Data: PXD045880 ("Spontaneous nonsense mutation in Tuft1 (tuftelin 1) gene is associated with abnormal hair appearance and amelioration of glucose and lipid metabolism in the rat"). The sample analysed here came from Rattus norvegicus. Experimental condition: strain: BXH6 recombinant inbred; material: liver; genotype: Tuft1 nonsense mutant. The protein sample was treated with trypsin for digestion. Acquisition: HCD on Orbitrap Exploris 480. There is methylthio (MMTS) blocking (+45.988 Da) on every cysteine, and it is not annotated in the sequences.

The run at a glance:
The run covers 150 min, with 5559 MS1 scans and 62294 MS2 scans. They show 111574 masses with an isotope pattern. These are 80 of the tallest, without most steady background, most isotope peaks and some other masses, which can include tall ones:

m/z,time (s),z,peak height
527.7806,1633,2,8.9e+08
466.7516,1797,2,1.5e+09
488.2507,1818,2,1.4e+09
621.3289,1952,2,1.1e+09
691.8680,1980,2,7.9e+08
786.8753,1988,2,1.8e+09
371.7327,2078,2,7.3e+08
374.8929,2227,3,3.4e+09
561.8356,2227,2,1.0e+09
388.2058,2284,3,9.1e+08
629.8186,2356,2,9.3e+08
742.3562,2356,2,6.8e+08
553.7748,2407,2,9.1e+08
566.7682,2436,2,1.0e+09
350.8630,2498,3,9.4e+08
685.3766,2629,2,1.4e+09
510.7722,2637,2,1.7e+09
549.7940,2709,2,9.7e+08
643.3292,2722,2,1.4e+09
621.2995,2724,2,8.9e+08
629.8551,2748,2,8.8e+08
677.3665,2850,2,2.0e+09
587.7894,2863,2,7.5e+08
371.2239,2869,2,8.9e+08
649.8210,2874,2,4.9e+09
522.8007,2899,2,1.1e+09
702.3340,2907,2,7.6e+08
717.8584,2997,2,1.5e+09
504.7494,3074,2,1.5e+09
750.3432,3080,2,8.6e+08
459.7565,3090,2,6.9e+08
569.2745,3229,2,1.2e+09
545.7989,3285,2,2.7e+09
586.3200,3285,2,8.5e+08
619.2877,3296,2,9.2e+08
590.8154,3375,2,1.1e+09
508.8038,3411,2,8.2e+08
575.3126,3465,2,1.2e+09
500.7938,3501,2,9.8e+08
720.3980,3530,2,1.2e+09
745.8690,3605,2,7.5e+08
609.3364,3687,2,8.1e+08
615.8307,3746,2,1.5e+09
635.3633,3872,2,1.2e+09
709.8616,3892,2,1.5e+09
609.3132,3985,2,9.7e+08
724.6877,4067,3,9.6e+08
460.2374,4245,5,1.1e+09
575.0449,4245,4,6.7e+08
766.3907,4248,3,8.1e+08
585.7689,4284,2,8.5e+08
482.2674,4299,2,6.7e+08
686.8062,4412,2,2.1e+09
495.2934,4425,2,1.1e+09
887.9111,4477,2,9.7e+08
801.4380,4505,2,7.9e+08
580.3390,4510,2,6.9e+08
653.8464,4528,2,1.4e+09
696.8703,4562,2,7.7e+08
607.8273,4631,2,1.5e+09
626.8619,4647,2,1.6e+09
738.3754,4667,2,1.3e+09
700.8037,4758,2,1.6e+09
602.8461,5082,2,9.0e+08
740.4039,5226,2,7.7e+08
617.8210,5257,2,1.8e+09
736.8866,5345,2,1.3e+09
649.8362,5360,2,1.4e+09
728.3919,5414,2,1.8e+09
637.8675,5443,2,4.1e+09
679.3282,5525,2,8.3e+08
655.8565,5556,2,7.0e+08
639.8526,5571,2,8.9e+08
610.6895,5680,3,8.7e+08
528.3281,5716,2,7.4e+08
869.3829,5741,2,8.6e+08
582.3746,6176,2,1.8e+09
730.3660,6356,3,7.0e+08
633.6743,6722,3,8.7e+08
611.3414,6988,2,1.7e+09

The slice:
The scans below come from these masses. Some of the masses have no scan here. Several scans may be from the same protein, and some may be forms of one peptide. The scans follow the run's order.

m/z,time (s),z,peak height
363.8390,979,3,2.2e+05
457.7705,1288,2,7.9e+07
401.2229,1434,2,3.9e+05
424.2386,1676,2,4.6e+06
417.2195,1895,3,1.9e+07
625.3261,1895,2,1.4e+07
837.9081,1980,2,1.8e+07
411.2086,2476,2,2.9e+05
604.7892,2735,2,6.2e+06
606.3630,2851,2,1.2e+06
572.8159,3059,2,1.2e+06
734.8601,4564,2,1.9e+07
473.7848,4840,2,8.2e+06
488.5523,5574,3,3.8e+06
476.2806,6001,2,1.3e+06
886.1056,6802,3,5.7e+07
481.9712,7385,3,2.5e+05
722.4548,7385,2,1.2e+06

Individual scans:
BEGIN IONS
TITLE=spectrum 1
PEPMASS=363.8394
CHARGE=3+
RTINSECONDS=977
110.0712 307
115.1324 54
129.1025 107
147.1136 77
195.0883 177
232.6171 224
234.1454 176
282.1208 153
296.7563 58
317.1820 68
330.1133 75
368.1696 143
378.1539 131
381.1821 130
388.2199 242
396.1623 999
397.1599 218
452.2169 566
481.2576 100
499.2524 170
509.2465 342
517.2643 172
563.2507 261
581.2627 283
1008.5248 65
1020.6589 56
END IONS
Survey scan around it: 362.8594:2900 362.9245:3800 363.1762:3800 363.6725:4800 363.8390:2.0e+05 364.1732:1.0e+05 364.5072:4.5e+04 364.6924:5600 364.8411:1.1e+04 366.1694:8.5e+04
Plausible peptides:
1) HGSNLEAM[+15.9949]SK	high
Explained peaks: 110.0712 is immonium H, 129.1025 is y1-H2O, 147.1136 is y1, 195.0883 is b2, 234.1454 is y2, 282.1208 is b3, 317.1820 is y3-CH4SO, 368.1696 is a4, 378.1539 is b4-H2O, 381.1821 is y3, 388.2199 is y4-CH4SO, 396.1623 is b4, 452.2169 is y4, 509.2465 is b5, 517.2643 is y5-CH4SO, 563.2507 is y5-H2O, 581.2627 is y5

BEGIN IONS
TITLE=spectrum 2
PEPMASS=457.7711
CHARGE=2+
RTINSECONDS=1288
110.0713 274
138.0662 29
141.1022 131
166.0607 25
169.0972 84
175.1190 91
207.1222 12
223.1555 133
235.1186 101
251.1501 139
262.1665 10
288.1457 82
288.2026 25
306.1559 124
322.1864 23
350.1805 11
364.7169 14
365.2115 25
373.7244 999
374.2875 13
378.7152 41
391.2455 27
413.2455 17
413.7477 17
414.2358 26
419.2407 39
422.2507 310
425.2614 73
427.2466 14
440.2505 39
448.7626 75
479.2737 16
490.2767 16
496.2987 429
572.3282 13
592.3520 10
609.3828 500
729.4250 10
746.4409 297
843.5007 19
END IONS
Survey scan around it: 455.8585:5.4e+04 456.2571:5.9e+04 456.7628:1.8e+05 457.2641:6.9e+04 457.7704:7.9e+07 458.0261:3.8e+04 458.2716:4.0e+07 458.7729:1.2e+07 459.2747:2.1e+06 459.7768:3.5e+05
Plausible peptides:
1) APHLAHLR	high
Explained peaks: 110.0713 is immonium H, 141.1022 is a2, 169.0972 is b2, 175.1190 is y1, 207.1222 is PH-CO internal, 223.1555 is HL-CO internal, 235.1186 is PH internal, 251.1501 is HL internal, 288.1457 is b3-H2O, 288.2026 is y2, 306.1559 is b3, 322.1864 is HLA internal, 365.2115 is y6-NH3^2, 373.7244 is y6^2, 391.2455 is a4, 419.2407 is b4, 422.2507 is y7^2, 425.2614 is y3, 448.7626 is prec-H2O^2, 479.2737 is y4-NH3, 490.2767 is b5, 496.2987 is y4, 592.3520 is y5-NH3, 609.3828 is y5, 746.4409 is y6, 843.5007 is y7

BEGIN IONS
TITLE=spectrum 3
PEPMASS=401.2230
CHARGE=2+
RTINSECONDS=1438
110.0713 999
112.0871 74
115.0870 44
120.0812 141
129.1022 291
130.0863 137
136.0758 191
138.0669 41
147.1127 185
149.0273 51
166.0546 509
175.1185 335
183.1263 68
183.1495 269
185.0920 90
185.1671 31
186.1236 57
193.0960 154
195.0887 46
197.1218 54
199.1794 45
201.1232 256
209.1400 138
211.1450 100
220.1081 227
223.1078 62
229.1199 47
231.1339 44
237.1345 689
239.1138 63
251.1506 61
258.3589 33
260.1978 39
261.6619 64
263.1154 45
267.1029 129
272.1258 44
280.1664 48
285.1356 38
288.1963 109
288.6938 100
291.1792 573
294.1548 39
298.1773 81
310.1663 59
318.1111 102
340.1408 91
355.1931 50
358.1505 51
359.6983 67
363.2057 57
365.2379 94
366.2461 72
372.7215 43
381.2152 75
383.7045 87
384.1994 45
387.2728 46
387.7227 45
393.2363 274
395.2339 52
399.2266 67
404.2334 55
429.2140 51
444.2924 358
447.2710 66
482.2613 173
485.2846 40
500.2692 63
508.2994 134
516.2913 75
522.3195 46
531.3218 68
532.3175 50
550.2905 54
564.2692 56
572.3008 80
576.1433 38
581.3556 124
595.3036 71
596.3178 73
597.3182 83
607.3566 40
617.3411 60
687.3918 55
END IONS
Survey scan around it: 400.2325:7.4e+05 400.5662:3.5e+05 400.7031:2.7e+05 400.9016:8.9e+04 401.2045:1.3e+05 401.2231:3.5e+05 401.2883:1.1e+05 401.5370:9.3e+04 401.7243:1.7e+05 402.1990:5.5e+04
Plausible peptides: unknown

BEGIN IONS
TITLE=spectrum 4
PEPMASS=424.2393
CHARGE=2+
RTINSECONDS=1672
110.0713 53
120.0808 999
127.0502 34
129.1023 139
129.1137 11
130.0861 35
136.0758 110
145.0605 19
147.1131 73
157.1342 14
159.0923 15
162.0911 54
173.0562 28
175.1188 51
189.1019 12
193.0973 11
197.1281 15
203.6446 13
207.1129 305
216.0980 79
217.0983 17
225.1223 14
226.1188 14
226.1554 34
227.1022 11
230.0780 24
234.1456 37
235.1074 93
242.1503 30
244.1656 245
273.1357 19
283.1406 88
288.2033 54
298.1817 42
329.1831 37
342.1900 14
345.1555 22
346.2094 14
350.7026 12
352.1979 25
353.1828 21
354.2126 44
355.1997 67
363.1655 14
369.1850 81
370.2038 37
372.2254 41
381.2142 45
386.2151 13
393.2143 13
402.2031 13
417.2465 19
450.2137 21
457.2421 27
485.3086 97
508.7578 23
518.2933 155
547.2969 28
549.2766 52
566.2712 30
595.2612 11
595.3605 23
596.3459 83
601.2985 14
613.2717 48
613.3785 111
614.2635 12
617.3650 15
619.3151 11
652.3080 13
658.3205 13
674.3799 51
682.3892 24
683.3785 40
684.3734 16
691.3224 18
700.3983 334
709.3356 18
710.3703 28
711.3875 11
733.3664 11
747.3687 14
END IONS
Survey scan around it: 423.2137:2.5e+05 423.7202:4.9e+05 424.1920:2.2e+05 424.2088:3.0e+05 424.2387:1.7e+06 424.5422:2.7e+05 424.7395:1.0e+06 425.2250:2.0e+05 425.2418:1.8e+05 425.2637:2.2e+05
Plausible peptides:
1) FSQIQPK	high
Explained peaks: 120.0808 is immonium F, 129.1023 is y1-H2O, 130.0861 is y1-NH3, 147.1131 is y1, 207.1129 is a2, 216.0980 is SQ internal, 217.0983 is b2-H2O, 226.1188 is QP internal, 226.1554 is y2-H2O, 235.1074 is b2, 242.1503 is QI internal, 244.1656 is y2, 329.1831 is SQI internal, 342.1900 is y6-NH3^2, 345.1555 is b3-H2O, 350.7026 is y6^2, 354.2126 is y3-H2O, 355.1997 is y3-NH3, 363.1655 is b3, 372.2254 is y3, 457.2421 is SQIQ internal, 485.3086 is y4, 596.3459 is y5-NH3, 682.3892 is y6-H2O, 683.3785 is y6-NH3, 700.3983 is y6
Probable co-eluting peptide: GDGVTEIR (2+, m/z 423.72): 173.0562 is b2, 175.1188 is y1, 230.0780 is b3, 288.2033 is y2, 417.2465 is y3, 518.2933 is y4, 617.3650 is y5, 674.3799 is y6

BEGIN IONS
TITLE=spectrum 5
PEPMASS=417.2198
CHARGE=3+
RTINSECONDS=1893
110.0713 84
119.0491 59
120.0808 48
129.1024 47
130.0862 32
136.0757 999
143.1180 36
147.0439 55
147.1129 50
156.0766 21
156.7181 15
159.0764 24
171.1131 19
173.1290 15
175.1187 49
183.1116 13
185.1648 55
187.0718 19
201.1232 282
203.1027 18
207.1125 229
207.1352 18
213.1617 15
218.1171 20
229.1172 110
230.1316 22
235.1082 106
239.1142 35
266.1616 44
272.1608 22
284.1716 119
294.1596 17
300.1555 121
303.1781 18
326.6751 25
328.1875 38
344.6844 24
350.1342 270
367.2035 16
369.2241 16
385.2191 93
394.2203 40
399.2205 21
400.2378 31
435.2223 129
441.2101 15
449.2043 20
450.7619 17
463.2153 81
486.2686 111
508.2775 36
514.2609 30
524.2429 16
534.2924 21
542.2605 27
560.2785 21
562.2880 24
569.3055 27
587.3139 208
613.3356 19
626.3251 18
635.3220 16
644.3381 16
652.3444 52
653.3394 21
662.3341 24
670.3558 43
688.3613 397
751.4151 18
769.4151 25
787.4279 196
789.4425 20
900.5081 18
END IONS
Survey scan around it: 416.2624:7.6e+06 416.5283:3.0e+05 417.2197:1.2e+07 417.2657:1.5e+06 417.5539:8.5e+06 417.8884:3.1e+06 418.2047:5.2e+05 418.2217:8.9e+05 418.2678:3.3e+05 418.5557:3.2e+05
Plausible peptides:
1) YADIVTTTTHK	high
Explained peaks: 110.0713 is immonium H, 129.1024 is y1-H2O, 130.0862 is y1-NH3, 136.0757 is immonium Y, 147.1129 is y1, 159.0764 is AD-CO internal, 173.1290 is VT-CO internal, 183.1116 is VT-H2O internal, 185.1648 is IV-CO internal, 187.0718 is AD internal, 201.1232 is VT internal, 203.1027 is TT internal, 207.1125 is a2, 213.1617 is IV internal, 229.1172 is DI internal, 235.1082 is b2, 239.1142 is TH internal, 266.1616 is y2-H2O, 284.1716 is y2, 294.1596 is y5^2, 300.1555 is ADI internal, 328.1875 is DIV internal, 344.6844 is y6^2, 350.1342 is b3, 367.2035 is y3-H2O, 385.2191 is y3, 394.2203 is y7^2, 399.2205 is ADIV internal, 435.2223 is a4, 441.2101 is TTTH internal, 450.7619 is y8^2, 463.2153 is b4, 486.2686 is y4, 508.2775 is y9^2, 534.2924 is a5, 562.2880 is b5, 569.3055 is y5-H2O, 587.3139 is y5, 670.3558 is y6-H2O, 688.3613 is y6, 769.4151 is y7-H2O, 787.4279 is y7, 900.5081 is y8

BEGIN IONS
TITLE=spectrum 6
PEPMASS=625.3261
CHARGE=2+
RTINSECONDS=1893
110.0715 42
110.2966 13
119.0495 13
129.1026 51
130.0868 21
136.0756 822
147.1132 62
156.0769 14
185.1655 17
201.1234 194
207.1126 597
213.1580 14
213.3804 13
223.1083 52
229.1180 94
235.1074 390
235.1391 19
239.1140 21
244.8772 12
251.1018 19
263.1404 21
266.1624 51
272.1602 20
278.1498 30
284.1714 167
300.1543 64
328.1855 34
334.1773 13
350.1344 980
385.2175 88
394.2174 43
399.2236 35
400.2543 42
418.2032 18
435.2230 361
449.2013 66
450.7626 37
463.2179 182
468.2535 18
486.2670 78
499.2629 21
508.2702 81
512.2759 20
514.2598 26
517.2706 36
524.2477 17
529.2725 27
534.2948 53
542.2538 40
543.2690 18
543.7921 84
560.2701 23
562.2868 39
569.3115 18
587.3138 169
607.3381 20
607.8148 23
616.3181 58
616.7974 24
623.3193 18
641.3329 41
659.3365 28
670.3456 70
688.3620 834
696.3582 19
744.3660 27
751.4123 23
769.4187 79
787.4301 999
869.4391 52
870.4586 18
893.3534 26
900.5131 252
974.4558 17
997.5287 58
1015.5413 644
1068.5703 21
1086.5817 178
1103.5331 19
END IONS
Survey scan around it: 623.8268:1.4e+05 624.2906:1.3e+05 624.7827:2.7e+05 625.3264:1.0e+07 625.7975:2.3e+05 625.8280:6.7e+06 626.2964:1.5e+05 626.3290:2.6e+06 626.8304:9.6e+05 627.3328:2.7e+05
Same neutral mass as scan 5, in a different charge state and at about the same time. The peaks in common include that scan's y4, y5, y6, y7, y7^2, y8, y8^2 and y9^2.
Plausible peptides:
1) YADIVTTTTHK	high
Explained peaks: 110.0715 is immonium H, 129.1026 is y1-H2O, 130.0868 is y1-NH3, 136.0756 is immonium Y, 147.1132 is y1, 185.1655 is IV-CO internal, 201.1234 is VT internal, 207.1126 is a2, 213.1580 is IV internal, 229.1180 is DI internal, 235.1074 is b2, 239.1140 is TH internal, 266.1624 is y2-H2O, 284.1714 is y2, 300.1543 is ADI internal, 328.1855 is DIV internal, 350.1344 is b3, 385.2175 is y3, 394.2174 is y7^2, 399.2236 is ADIV internal, 435.2230 is a4, 450.7626 is y8^2, 463.2179 is b4, 468.2535 is y4-H2O, 486.2670 is y4, 508.2702 is y9^2, 534.2948 is a5, 543.2690 is b10-H2O^2, 543.7921 is y10^2, 562.2868 is b5, 587.3138 is y5, 616.3181 is prec-H2O^2, 670.3456 is y6-H2O, 688.3620 is y6, 769.4187 is y7-H2O, 787.4301 is y7, 900.5131 is y8, 997.5287 is y9-H2O, 1015.5413 is y9, 1068.5703 is y10-H2O, 1086.5817 is y10, 1103.5331 is b10

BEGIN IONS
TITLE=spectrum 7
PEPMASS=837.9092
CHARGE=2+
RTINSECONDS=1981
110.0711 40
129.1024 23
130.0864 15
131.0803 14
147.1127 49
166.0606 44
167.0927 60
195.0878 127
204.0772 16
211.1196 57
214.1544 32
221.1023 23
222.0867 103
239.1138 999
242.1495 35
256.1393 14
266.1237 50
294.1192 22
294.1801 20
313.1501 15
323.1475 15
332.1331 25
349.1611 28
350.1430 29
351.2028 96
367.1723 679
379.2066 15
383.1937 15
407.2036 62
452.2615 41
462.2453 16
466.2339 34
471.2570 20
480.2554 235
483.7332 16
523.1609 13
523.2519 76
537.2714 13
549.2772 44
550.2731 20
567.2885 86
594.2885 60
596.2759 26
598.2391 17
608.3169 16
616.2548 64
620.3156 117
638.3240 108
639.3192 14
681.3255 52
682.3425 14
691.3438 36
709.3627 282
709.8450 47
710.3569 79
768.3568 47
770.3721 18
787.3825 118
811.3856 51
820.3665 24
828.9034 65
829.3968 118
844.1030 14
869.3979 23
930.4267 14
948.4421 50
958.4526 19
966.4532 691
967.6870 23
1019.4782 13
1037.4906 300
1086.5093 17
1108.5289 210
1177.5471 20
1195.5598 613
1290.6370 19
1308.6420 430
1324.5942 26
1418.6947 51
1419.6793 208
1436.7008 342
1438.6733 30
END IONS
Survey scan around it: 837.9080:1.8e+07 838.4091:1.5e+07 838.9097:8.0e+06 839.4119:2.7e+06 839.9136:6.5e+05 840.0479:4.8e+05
Plausible peptides:
1) THQISAAPTSSAGDGFK	high
Explained peaks: 110.0711 is immonium H, 129.1024 is y1-H2O, 130.0864 is y1-NH3, 147.1127 is y1, 211.1196 is a2, 214.1544 is QI-CO internal, 221.1023 is b2-H2O, 239.1138 is b2, 242.1495 is QI internal, 266.1237 is HQ internal, 294.1801 is y2, 349.1611 is b3-H2O, 350.1430 is b3-NH3, 351.2028 is y3, 367.1723 is b3, 379.2066 is HQI internal, 452.2615 is a4, 462.2453 is b4-H2O, 466.2339 is y4, 480.2554 is b4, 483.7332 is y10^2, 523.2519 is y5, 549.2772 is b5-H2O, 567.2885 is b5, 594.2885 is y6, 620.3156 is b6-H2O, 638.3240 is b6, 681.3255 is y7, 709.3627 is b7, 709.8450 is y15-H2O^2, 768.3568 is y8, 787.3825 is y16^2, 828.9034 is prec-H2O^2, 829.3968 is prec-NH3^2, 869.3979 is y9, 948.4421 is y10-H2O, 966.4532 is y10, 1019.4782 is y11-H2O, 1037.4906 is y11, 1108.5289 is y12, 1177.5471 is y13-H2O, 1195.5598 is y13, 1290.6370 is y14-H2O, 1308.6420 is y14, 1418.6947 is y15-H2O, 1419.6793 is y15-NH3, 1436.7008 is y15

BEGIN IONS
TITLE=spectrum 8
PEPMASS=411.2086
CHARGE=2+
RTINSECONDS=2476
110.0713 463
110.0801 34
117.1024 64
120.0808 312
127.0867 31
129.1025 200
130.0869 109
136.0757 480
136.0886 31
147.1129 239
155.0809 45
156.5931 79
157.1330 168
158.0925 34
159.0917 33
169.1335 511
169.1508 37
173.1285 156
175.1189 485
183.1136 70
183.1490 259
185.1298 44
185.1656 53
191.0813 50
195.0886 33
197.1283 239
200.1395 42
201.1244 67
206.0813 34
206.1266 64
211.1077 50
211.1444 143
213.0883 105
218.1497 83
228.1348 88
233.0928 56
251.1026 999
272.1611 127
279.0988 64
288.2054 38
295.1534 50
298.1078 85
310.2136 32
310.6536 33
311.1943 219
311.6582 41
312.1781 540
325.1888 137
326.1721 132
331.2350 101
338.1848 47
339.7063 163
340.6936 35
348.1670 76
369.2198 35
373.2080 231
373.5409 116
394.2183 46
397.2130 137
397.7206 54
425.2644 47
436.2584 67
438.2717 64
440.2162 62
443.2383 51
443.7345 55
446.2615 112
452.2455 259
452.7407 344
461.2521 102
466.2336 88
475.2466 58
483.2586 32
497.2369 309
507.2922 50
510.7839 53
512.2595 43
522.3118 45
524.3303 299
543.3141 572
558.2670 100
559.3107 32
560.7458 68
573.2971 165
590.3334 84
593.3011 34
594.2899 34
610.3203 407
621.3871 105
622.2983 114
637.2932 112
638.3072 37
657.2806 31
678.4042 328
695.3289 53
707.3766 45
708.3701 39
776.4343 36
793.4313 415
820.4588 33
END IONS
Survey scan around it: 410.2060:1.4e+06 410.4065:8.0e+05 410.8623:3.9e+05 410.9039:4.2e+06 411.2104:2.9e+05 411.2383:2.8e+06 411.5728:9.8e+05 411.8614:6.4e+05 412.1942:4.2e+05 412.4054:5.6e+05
Plausible peptides:
1) DYPDLAK	high
Explained peaks: 129.1025 is y1-H2O, 130.0869 is y1-NH3, 136.0757 is immonium Y, 147.1129 is y1, 200.1395 is y2-H2O, 201.1244 is y2-NH3, 218.1497 is y2, 251.1026 is a2, 272.1611 is y5^2, 279.0988 is b2, 326.1721 is PDL internal, 331.2350 is y3, 446.2615 is y4, 543.3141 is y5

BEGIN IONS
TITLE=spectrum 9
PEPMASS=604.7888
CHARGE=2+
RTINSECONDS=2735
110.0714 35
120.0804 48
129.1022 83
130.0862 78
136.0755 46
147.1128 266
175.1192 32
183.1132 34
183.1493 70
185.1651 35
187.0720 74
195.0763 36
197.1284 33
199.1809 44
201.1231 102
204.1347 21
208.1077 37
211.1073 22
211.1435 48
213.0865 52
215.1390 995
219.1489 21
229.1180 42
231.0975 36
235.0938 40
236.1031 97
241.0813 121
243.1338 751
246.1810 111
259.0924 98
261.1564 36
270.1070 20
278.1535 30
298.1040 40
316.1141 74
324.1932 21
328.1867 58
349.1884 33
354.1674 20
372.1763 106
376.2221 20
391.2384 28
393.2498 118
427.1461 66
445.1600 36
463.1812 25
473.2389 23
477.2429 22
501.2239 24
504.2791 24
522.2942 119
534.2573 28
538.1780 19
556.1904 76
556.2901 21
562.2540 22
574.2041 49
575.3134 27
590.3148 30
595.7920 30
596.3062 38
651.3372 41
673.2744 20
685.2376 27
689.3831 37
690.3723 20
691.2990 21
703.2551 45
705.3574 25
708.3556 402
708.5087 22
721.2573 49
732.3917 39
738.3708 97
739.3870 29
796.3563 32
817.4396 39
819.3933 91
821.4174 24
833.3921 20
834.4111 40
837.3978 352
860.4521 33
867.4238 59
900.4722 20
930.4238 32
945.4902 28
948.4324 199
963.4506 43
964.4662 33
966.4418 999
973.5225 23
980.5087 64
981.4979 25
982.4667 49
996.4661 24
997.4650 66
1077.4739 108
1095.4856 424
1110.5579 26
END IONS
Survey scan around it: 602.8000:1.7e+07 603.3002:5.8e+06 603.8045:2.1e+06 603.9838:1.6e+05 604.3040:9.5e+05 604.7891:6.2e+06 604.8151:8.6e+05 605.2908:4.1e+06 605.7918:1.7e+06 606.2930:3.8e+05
Plausible peptides:
1) LEEEGEEFVK	high
Explained peaks: 120.0804 is immonium F, 129.1022 is y1-H2O, 130.0862 is y1-NH3, 147.1128 is y1, 187.0720 is EG internal, 215.1390 is a2, 231.0975 is EE-CO internal, 241.0813 is EE-H2O internal, 243.1338 is b2, 246.1810 is y2, 259.0924 is EE internal, 298.1040 is EEG-H2O internal, 316.1141 is EEG internal, 354.1674 is b3-H2O, 372.1763 is b3, 376.2221 is y3-NH3, 393.2498 is y3, 445.1600 is EEEG internal, 463.1812 is GEEF internal, 501.2239 is b4, 504.2791 is y4-H2O, 522.2942 is y4, 651.3372 is y5, 708.3556 is y6, 819.3933 is y7-H2O, 837.3978 is y7, 948.4324 is y8-H2O, 966.4418 is y8, 1077.4739 is y9-H2O, 1095.4856 is y9

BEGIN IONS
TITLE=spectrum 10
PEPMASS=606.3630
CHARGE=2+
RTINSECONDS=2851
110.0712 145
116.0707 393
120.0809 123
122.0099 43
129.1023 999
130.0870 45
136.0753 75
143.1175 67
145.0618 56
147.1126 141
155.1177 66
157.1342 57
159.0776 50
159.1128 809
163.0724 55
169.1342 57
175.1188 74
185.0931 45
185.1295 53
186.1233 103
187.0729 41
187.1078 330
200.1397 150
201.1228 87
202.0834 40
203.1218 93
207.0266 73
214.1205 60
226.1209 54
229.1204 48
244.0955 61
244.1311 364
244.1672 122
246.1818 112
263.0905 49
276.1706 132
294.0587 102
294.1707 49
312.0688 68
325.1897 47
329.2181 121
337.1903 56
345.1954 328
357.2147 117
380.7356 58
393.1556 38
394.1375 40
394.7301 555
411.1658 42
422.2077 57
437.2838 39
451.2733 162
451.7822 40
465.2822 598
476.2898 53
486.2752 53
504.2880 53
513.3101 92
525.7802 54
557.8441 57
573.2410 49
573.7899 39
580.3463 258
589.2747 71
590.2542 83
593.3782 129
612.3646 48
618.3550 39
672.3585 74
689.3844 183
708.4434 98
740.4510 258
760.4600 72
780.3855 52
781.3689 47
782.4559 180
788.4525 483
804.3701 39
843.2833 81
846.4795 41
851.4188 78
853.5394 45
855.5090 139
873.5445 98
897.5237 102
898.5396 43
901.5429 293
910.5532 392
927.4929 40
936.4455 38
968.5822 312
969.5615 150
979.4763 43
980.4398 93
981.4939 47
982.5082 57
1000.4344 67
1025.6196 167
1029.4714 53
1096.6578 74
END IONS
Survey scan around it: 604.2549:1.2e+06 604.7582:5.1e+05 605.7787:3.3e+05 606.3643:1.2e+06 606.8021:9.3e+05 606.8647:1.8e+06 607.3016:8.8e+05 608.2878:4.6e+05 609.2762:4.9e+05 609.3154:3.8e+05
Plausible peptides:
1) SVGLFKPPAAKP	high
Explained peaks: 116.0707 is y1, 120.0809 is immonium F, 159.1128 is a2, 187.1078 is b2, 226.1209 is b3-H2O, 244.1311 is b3, 244.1672 is y2, 329.2181 is a4, 337.1903 is PPAA internal, 357.2147 is b4, 465.2822 is PPAAK internal, 476.2898 is y9-NH3^2, 486.2752 is b5-H2O, 504.2880 is b5, 513.3101 is y10^2, 580.3463 is y6, 708.4434 is y7, 855.5090 is y8, 897.5237 is b9, 968.5822 is y9, 1025.6196 is y10, 1096.6578 is b11

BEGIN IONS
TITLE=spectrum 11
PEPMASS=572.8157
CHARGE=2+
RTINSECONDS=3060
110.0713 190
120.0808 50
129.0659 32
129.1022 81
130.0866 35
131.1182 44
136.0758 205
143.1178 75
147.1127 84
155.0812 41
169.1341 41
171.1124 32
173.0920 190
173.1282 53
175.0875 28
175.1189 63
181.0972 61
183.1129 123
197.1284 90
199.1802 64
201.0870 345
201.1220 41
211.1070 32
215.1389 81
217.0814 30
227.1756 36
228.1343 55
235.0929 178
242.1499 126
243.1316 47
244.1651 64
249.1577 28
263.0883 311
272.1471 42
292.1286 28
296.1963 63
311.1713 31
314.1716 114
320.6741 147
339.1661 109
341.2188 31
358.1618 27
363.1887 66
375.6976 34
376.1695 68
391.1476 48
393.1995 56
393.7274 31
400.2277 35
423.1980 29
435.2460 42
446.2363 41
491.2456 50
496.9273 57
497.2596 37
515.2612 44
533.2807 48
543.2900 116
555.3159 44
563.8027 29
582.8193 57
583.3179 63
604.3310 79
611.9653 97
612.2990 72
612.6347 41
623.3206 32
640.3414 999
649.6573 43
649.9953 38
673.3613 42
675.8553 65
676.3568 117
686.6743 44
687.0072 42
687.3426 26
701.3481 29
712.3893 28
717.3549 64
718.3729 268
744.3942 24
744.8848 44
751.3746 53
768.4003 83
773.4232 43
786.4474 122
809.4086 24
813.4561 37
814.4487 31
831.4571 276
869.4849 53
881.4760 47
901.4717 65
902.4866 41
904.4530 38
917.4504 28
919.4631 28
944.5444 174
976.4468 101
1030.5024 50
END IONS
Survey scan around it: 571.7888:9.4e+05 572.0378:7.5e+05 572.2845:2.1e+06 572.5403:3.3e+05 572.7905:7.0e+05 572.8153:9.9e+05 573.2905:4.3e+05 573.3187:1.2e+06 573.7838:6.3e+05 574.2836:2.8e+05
Plausible peptides:
1) AEILNLQSEK	high
Explained peaks: 129.1022 is y1-H2O, 130.0866 is y1-NH3, 147.1127 is y1, 173.0920 is a2, 201.0870 is b2, 314.1716 is b3, 341.2188 is ILN internal, 363.1887 is y3, 491.2456 is y4, 604.3310 is y5, 701.3481 is y6-NH3, 718.3729 is y6, 831.4571 is y7, 944.5444 is y8
Probable co-eluting peptide: ICLQPPPSSR (2+, m/z 572.29): 175.1189 is y1, 263.0883 is b2, 376.1695 is b3, 446.2363 is y4, 543.2900 is y5, 640.3414 is y6, 768.4003 is y7

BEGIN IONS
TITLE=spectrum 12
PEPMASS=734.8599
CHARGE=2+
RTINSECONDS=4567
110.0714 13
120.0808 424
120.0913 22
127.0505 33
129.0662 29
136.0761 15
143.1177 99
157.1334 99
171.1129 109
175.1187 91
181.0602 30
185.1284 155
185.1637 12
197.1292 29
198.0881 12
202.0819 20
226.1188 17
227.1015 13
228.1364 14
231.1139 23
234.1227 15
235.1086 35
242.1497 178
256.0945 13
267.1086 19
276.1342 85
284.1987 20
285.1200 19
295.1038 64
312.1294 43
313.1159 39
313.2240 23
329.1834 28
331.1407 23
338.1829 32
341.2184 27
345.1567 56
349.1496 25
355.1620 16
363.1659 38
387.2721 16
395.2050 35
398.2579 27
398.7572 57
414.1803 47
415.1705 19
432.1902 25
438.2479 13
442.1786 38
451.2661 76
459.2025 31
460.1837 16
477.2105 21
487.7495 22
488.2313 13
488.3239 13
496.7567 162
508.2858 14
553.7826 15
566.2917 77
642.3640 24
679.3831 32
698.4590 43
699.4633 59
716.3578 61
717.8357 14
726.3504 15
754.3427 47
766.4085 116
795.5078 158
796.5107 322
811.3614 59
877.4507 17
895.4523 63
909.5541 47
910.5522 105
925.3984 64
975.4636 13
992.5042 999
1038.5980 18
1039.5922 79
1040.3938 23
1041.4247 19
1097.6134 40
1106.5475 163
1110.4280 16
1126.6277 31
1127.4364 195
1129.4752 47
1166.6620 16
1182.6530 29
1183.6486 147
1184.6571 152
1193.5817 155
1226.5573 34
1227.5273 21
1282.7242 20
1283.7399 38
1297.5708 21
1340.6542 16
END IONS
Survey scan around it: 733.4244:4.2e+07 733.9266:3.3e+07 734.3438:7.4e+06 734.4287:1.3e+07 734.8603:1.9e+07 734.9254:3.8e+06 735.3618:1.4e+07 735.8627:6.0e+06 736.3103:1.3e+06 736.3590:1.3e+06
Plausible peptides:
1) GAFSNPESLDLYR	high
Explained peaks: 120.0808 is immonium F, 129.0662 is b2, 136.0761 is immonium Y, 175.1187 is y1, 202.0819 is SN internal, 227.1015 is PE internal, 235.1086 is FS internal, 276.1342 is b3, 331.1407 is FSN-H2O internal, 338.1829 is y2, 345.1567 is b4-H2O, 349.1496 is FSN internal, 363.1659 is b4, 451.2661 is y3, 459.2025 is b5-H2O, 460.1837 is b5-NH3, 477.2105 is b5, 487.7495 is y8-H2O^2, 496.7567 is y8^2, 553.7826 is y9^2, 566.2917 is y4, 679.3831 is y5, 726.3504 is prec-NH3^2, 766.4085 is y6, 877.4507 is y7-H2O, 895.4523 is y7, 992.5042 is y8, 1106.5475 is y9, 1193.5817 is y10, 1340.6542 is y11
Probable co-eluting peptide: GLAVSDNGPCLGYR (2+, m/z 734.34): 171.1129 is b2, 242.1497 is b3, 341.2184 is b4, 395.2050 is y3, 508.2858 is y4, 754.3427 is y6, 811.3614 is y7, 925.3984 is y8, 1297.5708 is y12

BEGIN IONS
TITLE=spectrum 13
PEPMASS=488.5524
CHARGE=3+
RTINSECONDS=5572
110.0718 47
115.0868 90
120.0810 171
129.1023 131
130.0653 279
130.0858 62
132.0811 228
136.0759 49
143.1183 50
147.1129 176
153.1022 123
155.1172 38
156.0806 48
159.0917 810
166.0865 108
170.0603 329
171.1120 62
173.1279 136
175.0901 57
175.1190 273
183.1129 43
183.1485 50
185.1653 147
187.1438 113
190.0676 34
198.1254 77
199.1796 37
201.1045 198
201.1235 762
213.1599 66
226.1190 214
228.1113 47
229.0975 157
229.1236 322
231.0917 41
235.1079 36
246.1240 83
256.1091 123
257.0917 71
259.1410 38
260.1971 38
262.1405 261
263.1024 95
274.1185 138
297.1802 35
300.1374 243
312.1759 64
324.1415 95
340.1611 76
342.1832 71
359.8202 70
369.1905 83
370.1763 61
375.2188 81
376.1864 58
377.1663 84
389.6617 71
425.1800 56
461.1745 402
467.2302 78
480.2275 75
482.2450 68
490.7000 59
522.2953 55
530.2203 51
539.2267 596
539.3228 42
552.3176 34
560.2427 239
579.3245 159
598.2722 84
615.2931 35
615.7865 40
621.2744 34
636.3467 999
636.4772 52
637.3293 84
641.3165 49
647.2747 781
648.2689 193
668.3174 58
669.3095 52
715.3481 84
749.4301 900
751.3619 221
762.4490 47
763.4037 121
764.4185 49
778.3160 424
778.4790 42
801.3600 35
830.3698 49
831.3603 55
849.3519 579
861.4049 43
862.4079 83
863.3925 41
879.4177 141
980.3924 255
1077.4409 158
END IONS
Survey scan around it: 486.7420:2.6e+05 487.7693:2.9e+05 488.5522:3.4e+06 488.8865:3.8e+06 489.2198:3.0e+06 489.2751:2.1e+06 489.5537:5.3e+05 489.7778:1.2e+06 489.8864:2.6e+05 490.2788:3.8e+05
Plausible peptides:
1) WSLPMAMSVCHR	high
Explained peaks: 110.0718 is immonium H, 159.0917 is immonium W, 175.1190 is y1, 231.0917 is y3^2, 246.1240 is a2, 256.1091 is b2-H2O, 274.1185 is b2, 300.1374 is PMA internal, 312.1759 is y2, 324.1415 is y5^2, 342.1832 is LPM internal, 359.8202 is y9^3, 369.1905 is b3-H2O, 389.6617 is y6^2, 425.1800 is y7^2, 461.1745 is y3, 490.7000 is y8^2, 530.2203 is y9-H2O^2, 539.2267 is y9^2, 560.2427 is y4, 615.2931 is b5, 647.2747 is y5, 668.3174 is b6-H2O, 778.3160 is y6, 849.3519 is y7, 980.3924 is y8, 1077.4409 is y9

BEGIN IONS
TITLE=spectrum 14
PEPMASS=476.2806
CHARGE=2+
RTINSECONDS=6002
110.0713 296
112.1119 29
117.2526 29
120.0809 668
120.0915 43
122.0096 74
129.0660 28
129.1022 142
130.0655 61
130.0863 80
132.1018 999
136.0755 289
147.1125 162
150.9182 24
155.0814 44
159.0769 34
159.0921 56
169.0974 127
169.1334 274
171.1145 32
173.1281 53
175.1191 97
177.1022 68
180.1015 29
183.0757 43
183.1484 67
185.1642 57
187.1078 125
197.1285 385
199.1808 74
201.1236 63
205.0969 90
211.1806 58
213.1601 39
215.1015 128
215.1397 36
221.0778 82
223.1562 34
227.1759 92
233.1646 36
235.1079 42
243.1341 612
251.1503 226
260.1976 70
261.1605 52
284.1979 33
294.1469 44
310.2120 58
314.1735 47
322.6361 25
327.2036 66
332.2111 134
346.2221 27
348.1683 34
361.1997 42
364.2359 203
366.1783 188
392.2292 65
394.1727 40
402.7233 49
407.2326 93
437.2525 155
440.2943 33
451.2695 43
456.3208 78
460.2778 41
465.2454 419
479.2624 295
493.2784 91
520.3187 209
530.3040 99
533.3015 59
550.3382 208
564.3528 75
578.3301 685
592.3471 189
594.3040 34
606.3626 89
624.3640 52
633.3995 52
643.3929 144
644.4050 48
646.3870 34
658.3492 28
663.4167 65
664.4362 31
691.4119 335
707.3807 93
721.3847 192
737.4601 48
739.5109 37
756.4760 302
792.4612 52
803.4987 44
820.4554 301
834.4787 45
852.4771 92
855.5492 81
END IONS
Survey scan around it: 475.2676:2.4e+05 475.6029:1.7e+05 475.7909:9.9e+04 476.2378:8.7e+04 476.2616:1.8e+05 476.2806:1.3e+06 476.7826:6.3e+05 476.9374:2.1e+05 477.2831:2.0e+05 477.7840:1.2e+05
Plausible peptides:
1) HIDVLINK	low
Explained peaks: 110.0713 is immonium H, 129.1022 is y1-H2O, 130.0863 is y1-NH3, 147.1125 is y1, 223.1562 is a2, 251.1503 is b2, 261.1605 is y2, 348.1683 is b3-H2O, 366.1783 is b3, 437.2525 is a4, 465.2454 is b4, 550.3382 is a5, 578.3301 is b5, 663.4167 is a6, 691.4119 is b6

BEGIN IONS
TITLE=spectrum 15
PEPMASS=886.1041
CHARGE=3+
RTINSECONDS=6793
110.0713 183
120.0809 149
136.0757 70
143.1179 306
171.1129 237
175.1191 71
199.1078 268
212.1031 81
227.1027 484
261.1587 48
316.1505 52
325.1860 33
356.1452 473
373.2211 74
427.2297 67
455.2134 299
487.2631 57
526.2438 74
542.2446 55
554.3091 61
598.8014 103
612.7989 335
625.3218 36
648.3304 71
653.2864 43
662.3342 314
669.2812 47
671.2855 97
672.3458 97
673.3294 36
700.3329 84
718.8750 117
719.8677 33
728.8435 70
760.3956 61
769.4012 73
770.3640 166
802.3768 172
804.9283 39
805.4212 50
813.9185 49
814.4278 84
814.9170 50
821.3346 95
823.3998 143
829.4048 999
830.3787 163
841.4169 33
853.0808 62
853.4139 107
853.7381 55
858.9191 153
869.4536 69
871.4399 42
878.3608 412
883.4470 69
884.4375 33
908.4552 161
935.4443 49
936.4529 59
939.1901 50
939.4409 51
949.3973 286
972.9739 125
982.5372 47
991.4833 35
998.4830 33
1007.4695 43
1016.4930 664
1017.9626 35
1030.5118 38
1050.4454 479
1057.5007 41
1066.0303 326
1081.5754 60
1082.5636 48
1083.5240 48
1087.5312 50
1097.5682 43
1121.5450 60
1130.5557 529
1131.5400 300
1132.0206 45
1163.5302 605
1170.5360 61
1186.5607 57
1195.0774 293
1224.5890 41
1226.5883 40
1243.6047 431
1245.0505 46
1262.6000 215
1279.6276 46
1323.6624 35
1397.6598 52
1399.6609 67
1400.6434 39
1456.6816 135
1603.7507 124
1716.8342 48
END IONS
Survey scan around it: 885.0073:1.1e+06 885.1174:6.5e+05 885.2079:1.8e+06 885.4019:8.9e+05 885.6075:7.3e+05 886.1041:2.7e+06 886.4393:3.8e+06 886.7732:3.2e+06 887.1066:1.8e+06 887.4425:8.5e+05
Plausible peptides:
1) VAPEEVSEVIFGHVLTAGCGQNPTR	high
Explained peaks: 110.0713 is immonium H, 120.0809 is immonium F, 143.1179 is a2, 171.1129 is b2, 175.1191 is y1, 199.1078 is PT internal, 212.1031 is NP internal, 227.1027 is PE internal, 261.1587 is IF internal, 316.1505 is EVS internal, 356.1452 is PEE internal, 373.2211 is y3, 455.2134 is PEEV internal, 487.2631 is y4, 542.2446 is PEEVS internal, 625.3218 is b6, 671.2855 is PEEVSE internal, 672.3458 is y6, 700.3329 is y13^2, 728.8435 is y14^2, 802.3768 is y15^2, 821.3346 is y7, 829.4048 is y23^3, 853.0808 is y24^3, 853.4139 is y24^3+i, 858.9191 is y16^2, 878.3608 is y8, 908.4552 is y17^2, 949.3973 is y9, 972.9739 is y18^2, 1016.4930 is y19^2, 1050.4454 is y10, 1066.0303 is y20^2, 1121.5450 is y21-H2O^2, 1130.5557 is y21^2, 1163.5302 is y11, 1186.5607 is y22-NH3^2, 1195.0774 is y22^2, 1243.6047 is y23^2, 1262.6000 is y12, 1399.6609 is y13, 1456.6816 is y14, 1603.7507 is y15, 1716.8342 is y16

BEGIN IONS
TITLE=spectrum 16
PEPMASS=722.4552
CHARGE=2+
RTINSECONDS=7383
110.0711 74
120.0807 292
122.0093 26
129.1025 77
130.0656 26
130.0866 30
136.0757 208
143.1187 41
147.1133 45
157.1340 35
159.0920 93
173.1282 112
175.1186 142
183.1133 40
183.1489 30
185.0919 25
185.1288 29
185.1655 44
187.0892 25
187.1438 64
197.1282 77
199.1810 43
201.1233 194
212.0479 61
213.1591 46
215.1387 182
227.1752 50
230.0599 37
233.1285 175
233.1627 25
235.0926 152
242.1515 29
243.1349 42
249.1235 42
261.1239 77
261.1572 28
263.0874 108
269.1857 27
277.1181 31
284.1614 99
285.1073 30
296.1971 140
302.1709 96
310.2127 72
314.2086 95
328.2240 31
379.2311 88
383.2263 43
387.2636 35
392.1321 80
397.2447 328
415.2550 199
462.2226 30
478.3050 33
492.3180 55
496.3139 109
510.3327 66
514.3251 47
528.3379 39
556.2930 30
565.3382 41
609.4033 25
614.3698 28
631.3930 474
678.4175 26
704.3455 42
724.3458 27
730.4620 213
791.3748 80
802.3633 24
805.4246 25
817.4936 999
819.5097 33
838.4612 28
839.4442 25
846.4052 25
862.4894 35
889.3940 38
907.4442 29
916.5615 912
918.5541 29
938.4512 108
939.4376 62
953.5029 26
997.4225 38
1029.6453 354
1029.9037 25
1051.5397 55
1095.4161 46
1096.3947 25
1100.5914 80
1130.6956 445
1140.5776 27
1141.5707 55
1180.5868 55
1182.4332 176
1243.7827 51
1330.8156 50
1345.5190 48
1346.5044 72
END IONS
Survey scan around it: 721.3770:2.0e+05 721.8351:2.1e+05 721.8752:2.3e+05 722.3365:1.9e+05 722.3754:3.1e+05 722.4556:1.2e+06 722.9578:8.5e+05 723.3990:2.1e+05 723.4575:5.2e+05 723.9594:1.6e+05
Plausible peptides:
1) ISITLVSVPFLVR	high
Explained peaks: 120.0807 is immonium F, 173.1282 is a2, 175.1186 is y1, 183.1133 is b2-H2O, 185.1655 is LV-CO internal, 187.1438 is IT-CO internal, 197.1282 is VP internal, 201.1233 is b2, 213.1591 is LV internal, 215.1387 is IT internal, 284.1614 is SVP internal, 296.1971 is b3-H2O, 302.1709 is SIT internal, 310.2127 is ITL-H2O internal, 314.2086 is b3, 328.2240 is ITL internal, 383.2263 is VSVP internal, 387.2636 is a4, 397.2447 is b4-H2O, 415.2550 is b4, 510.3327 is b5-H2O, 528.3379 is b5, 609.4033 is b6-H2O, 614.3698 is y5-NH3, 631.3930 is y5, 730.4620 is y6, 817.4936 is y7, 916.5615 is y8, 1029.6453 is y9, 1130.6956 is y10, 1243.7827 is y11, 1330.8156 is y12

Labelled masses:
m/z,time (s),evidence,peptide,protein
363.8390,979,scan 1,HGSNLEAM[+15.9949]SK,Acat2
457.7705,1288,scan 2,APHLAHLR,Acat2
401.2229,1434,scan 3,unassigned,-
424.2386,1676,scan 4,FSQIQPK,Aacs
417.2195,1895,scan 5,YADIVTTTTHK,Shmt2
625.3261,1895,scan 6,YADIVTTTTHK,Shmt2
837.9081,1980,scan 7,THQISAAPTSSAGDGFK,Scp2
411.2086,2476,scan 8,DYPDLAK,Scp2
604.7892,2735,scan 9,LEEEGEEFVK,Scp2
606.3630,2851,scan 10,SVGLFKPPAAKP,Fam210b
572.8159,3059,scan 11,AEILNLQSEK,Rad50
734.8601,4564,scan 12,GAFSNPESLDLYR,Aacs
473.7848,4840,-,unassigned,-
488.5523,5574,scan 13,WSLPMAMSVCHR,Sdhc
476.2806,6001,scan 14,HIDVLINK (uncertain),"Scp2, if the peptide is right"
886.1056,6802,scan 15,VAPEEVSEVIFGHVLTAGCGQNPTR,Acat2
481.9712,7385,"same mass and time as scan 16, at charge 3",ISITLVSVPFLVR,Fam210b
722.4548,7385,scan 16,ISITLVSVPFLVR,Fam210b

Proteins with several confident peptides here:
- Scans 1, 2 and 15: 3 peptides of Acetyl-CoA acetyltransferase, cytosolic (Acat2, Q5XI22). These scans cover residues 47-71, 125-132 and 224-233 of its 397 residues.
- Scans 4 and 12: 2 peptides of Acetoacetyl-CoA synthetase (Aacs, Q9JMI1). These scans cover residues 196-202 and 652-664 of its 672 residues.
- Scans 7, 8 and 9: 3 peptides of Sterol carrier protein 2 (Scp2, P11915). These scans cover residues 34-40, 416-432 and 444-453 of its 547 residues. Scan 14 may belong here too.
- Scans 10 and 16: 2 peptides of Similar to RIKEN cDNA 2010011I20 (Predicted), isoform CRA_a (Fam210b, F7FD17). These scans cover residues 163-175 and 179-190 of its 190 residues.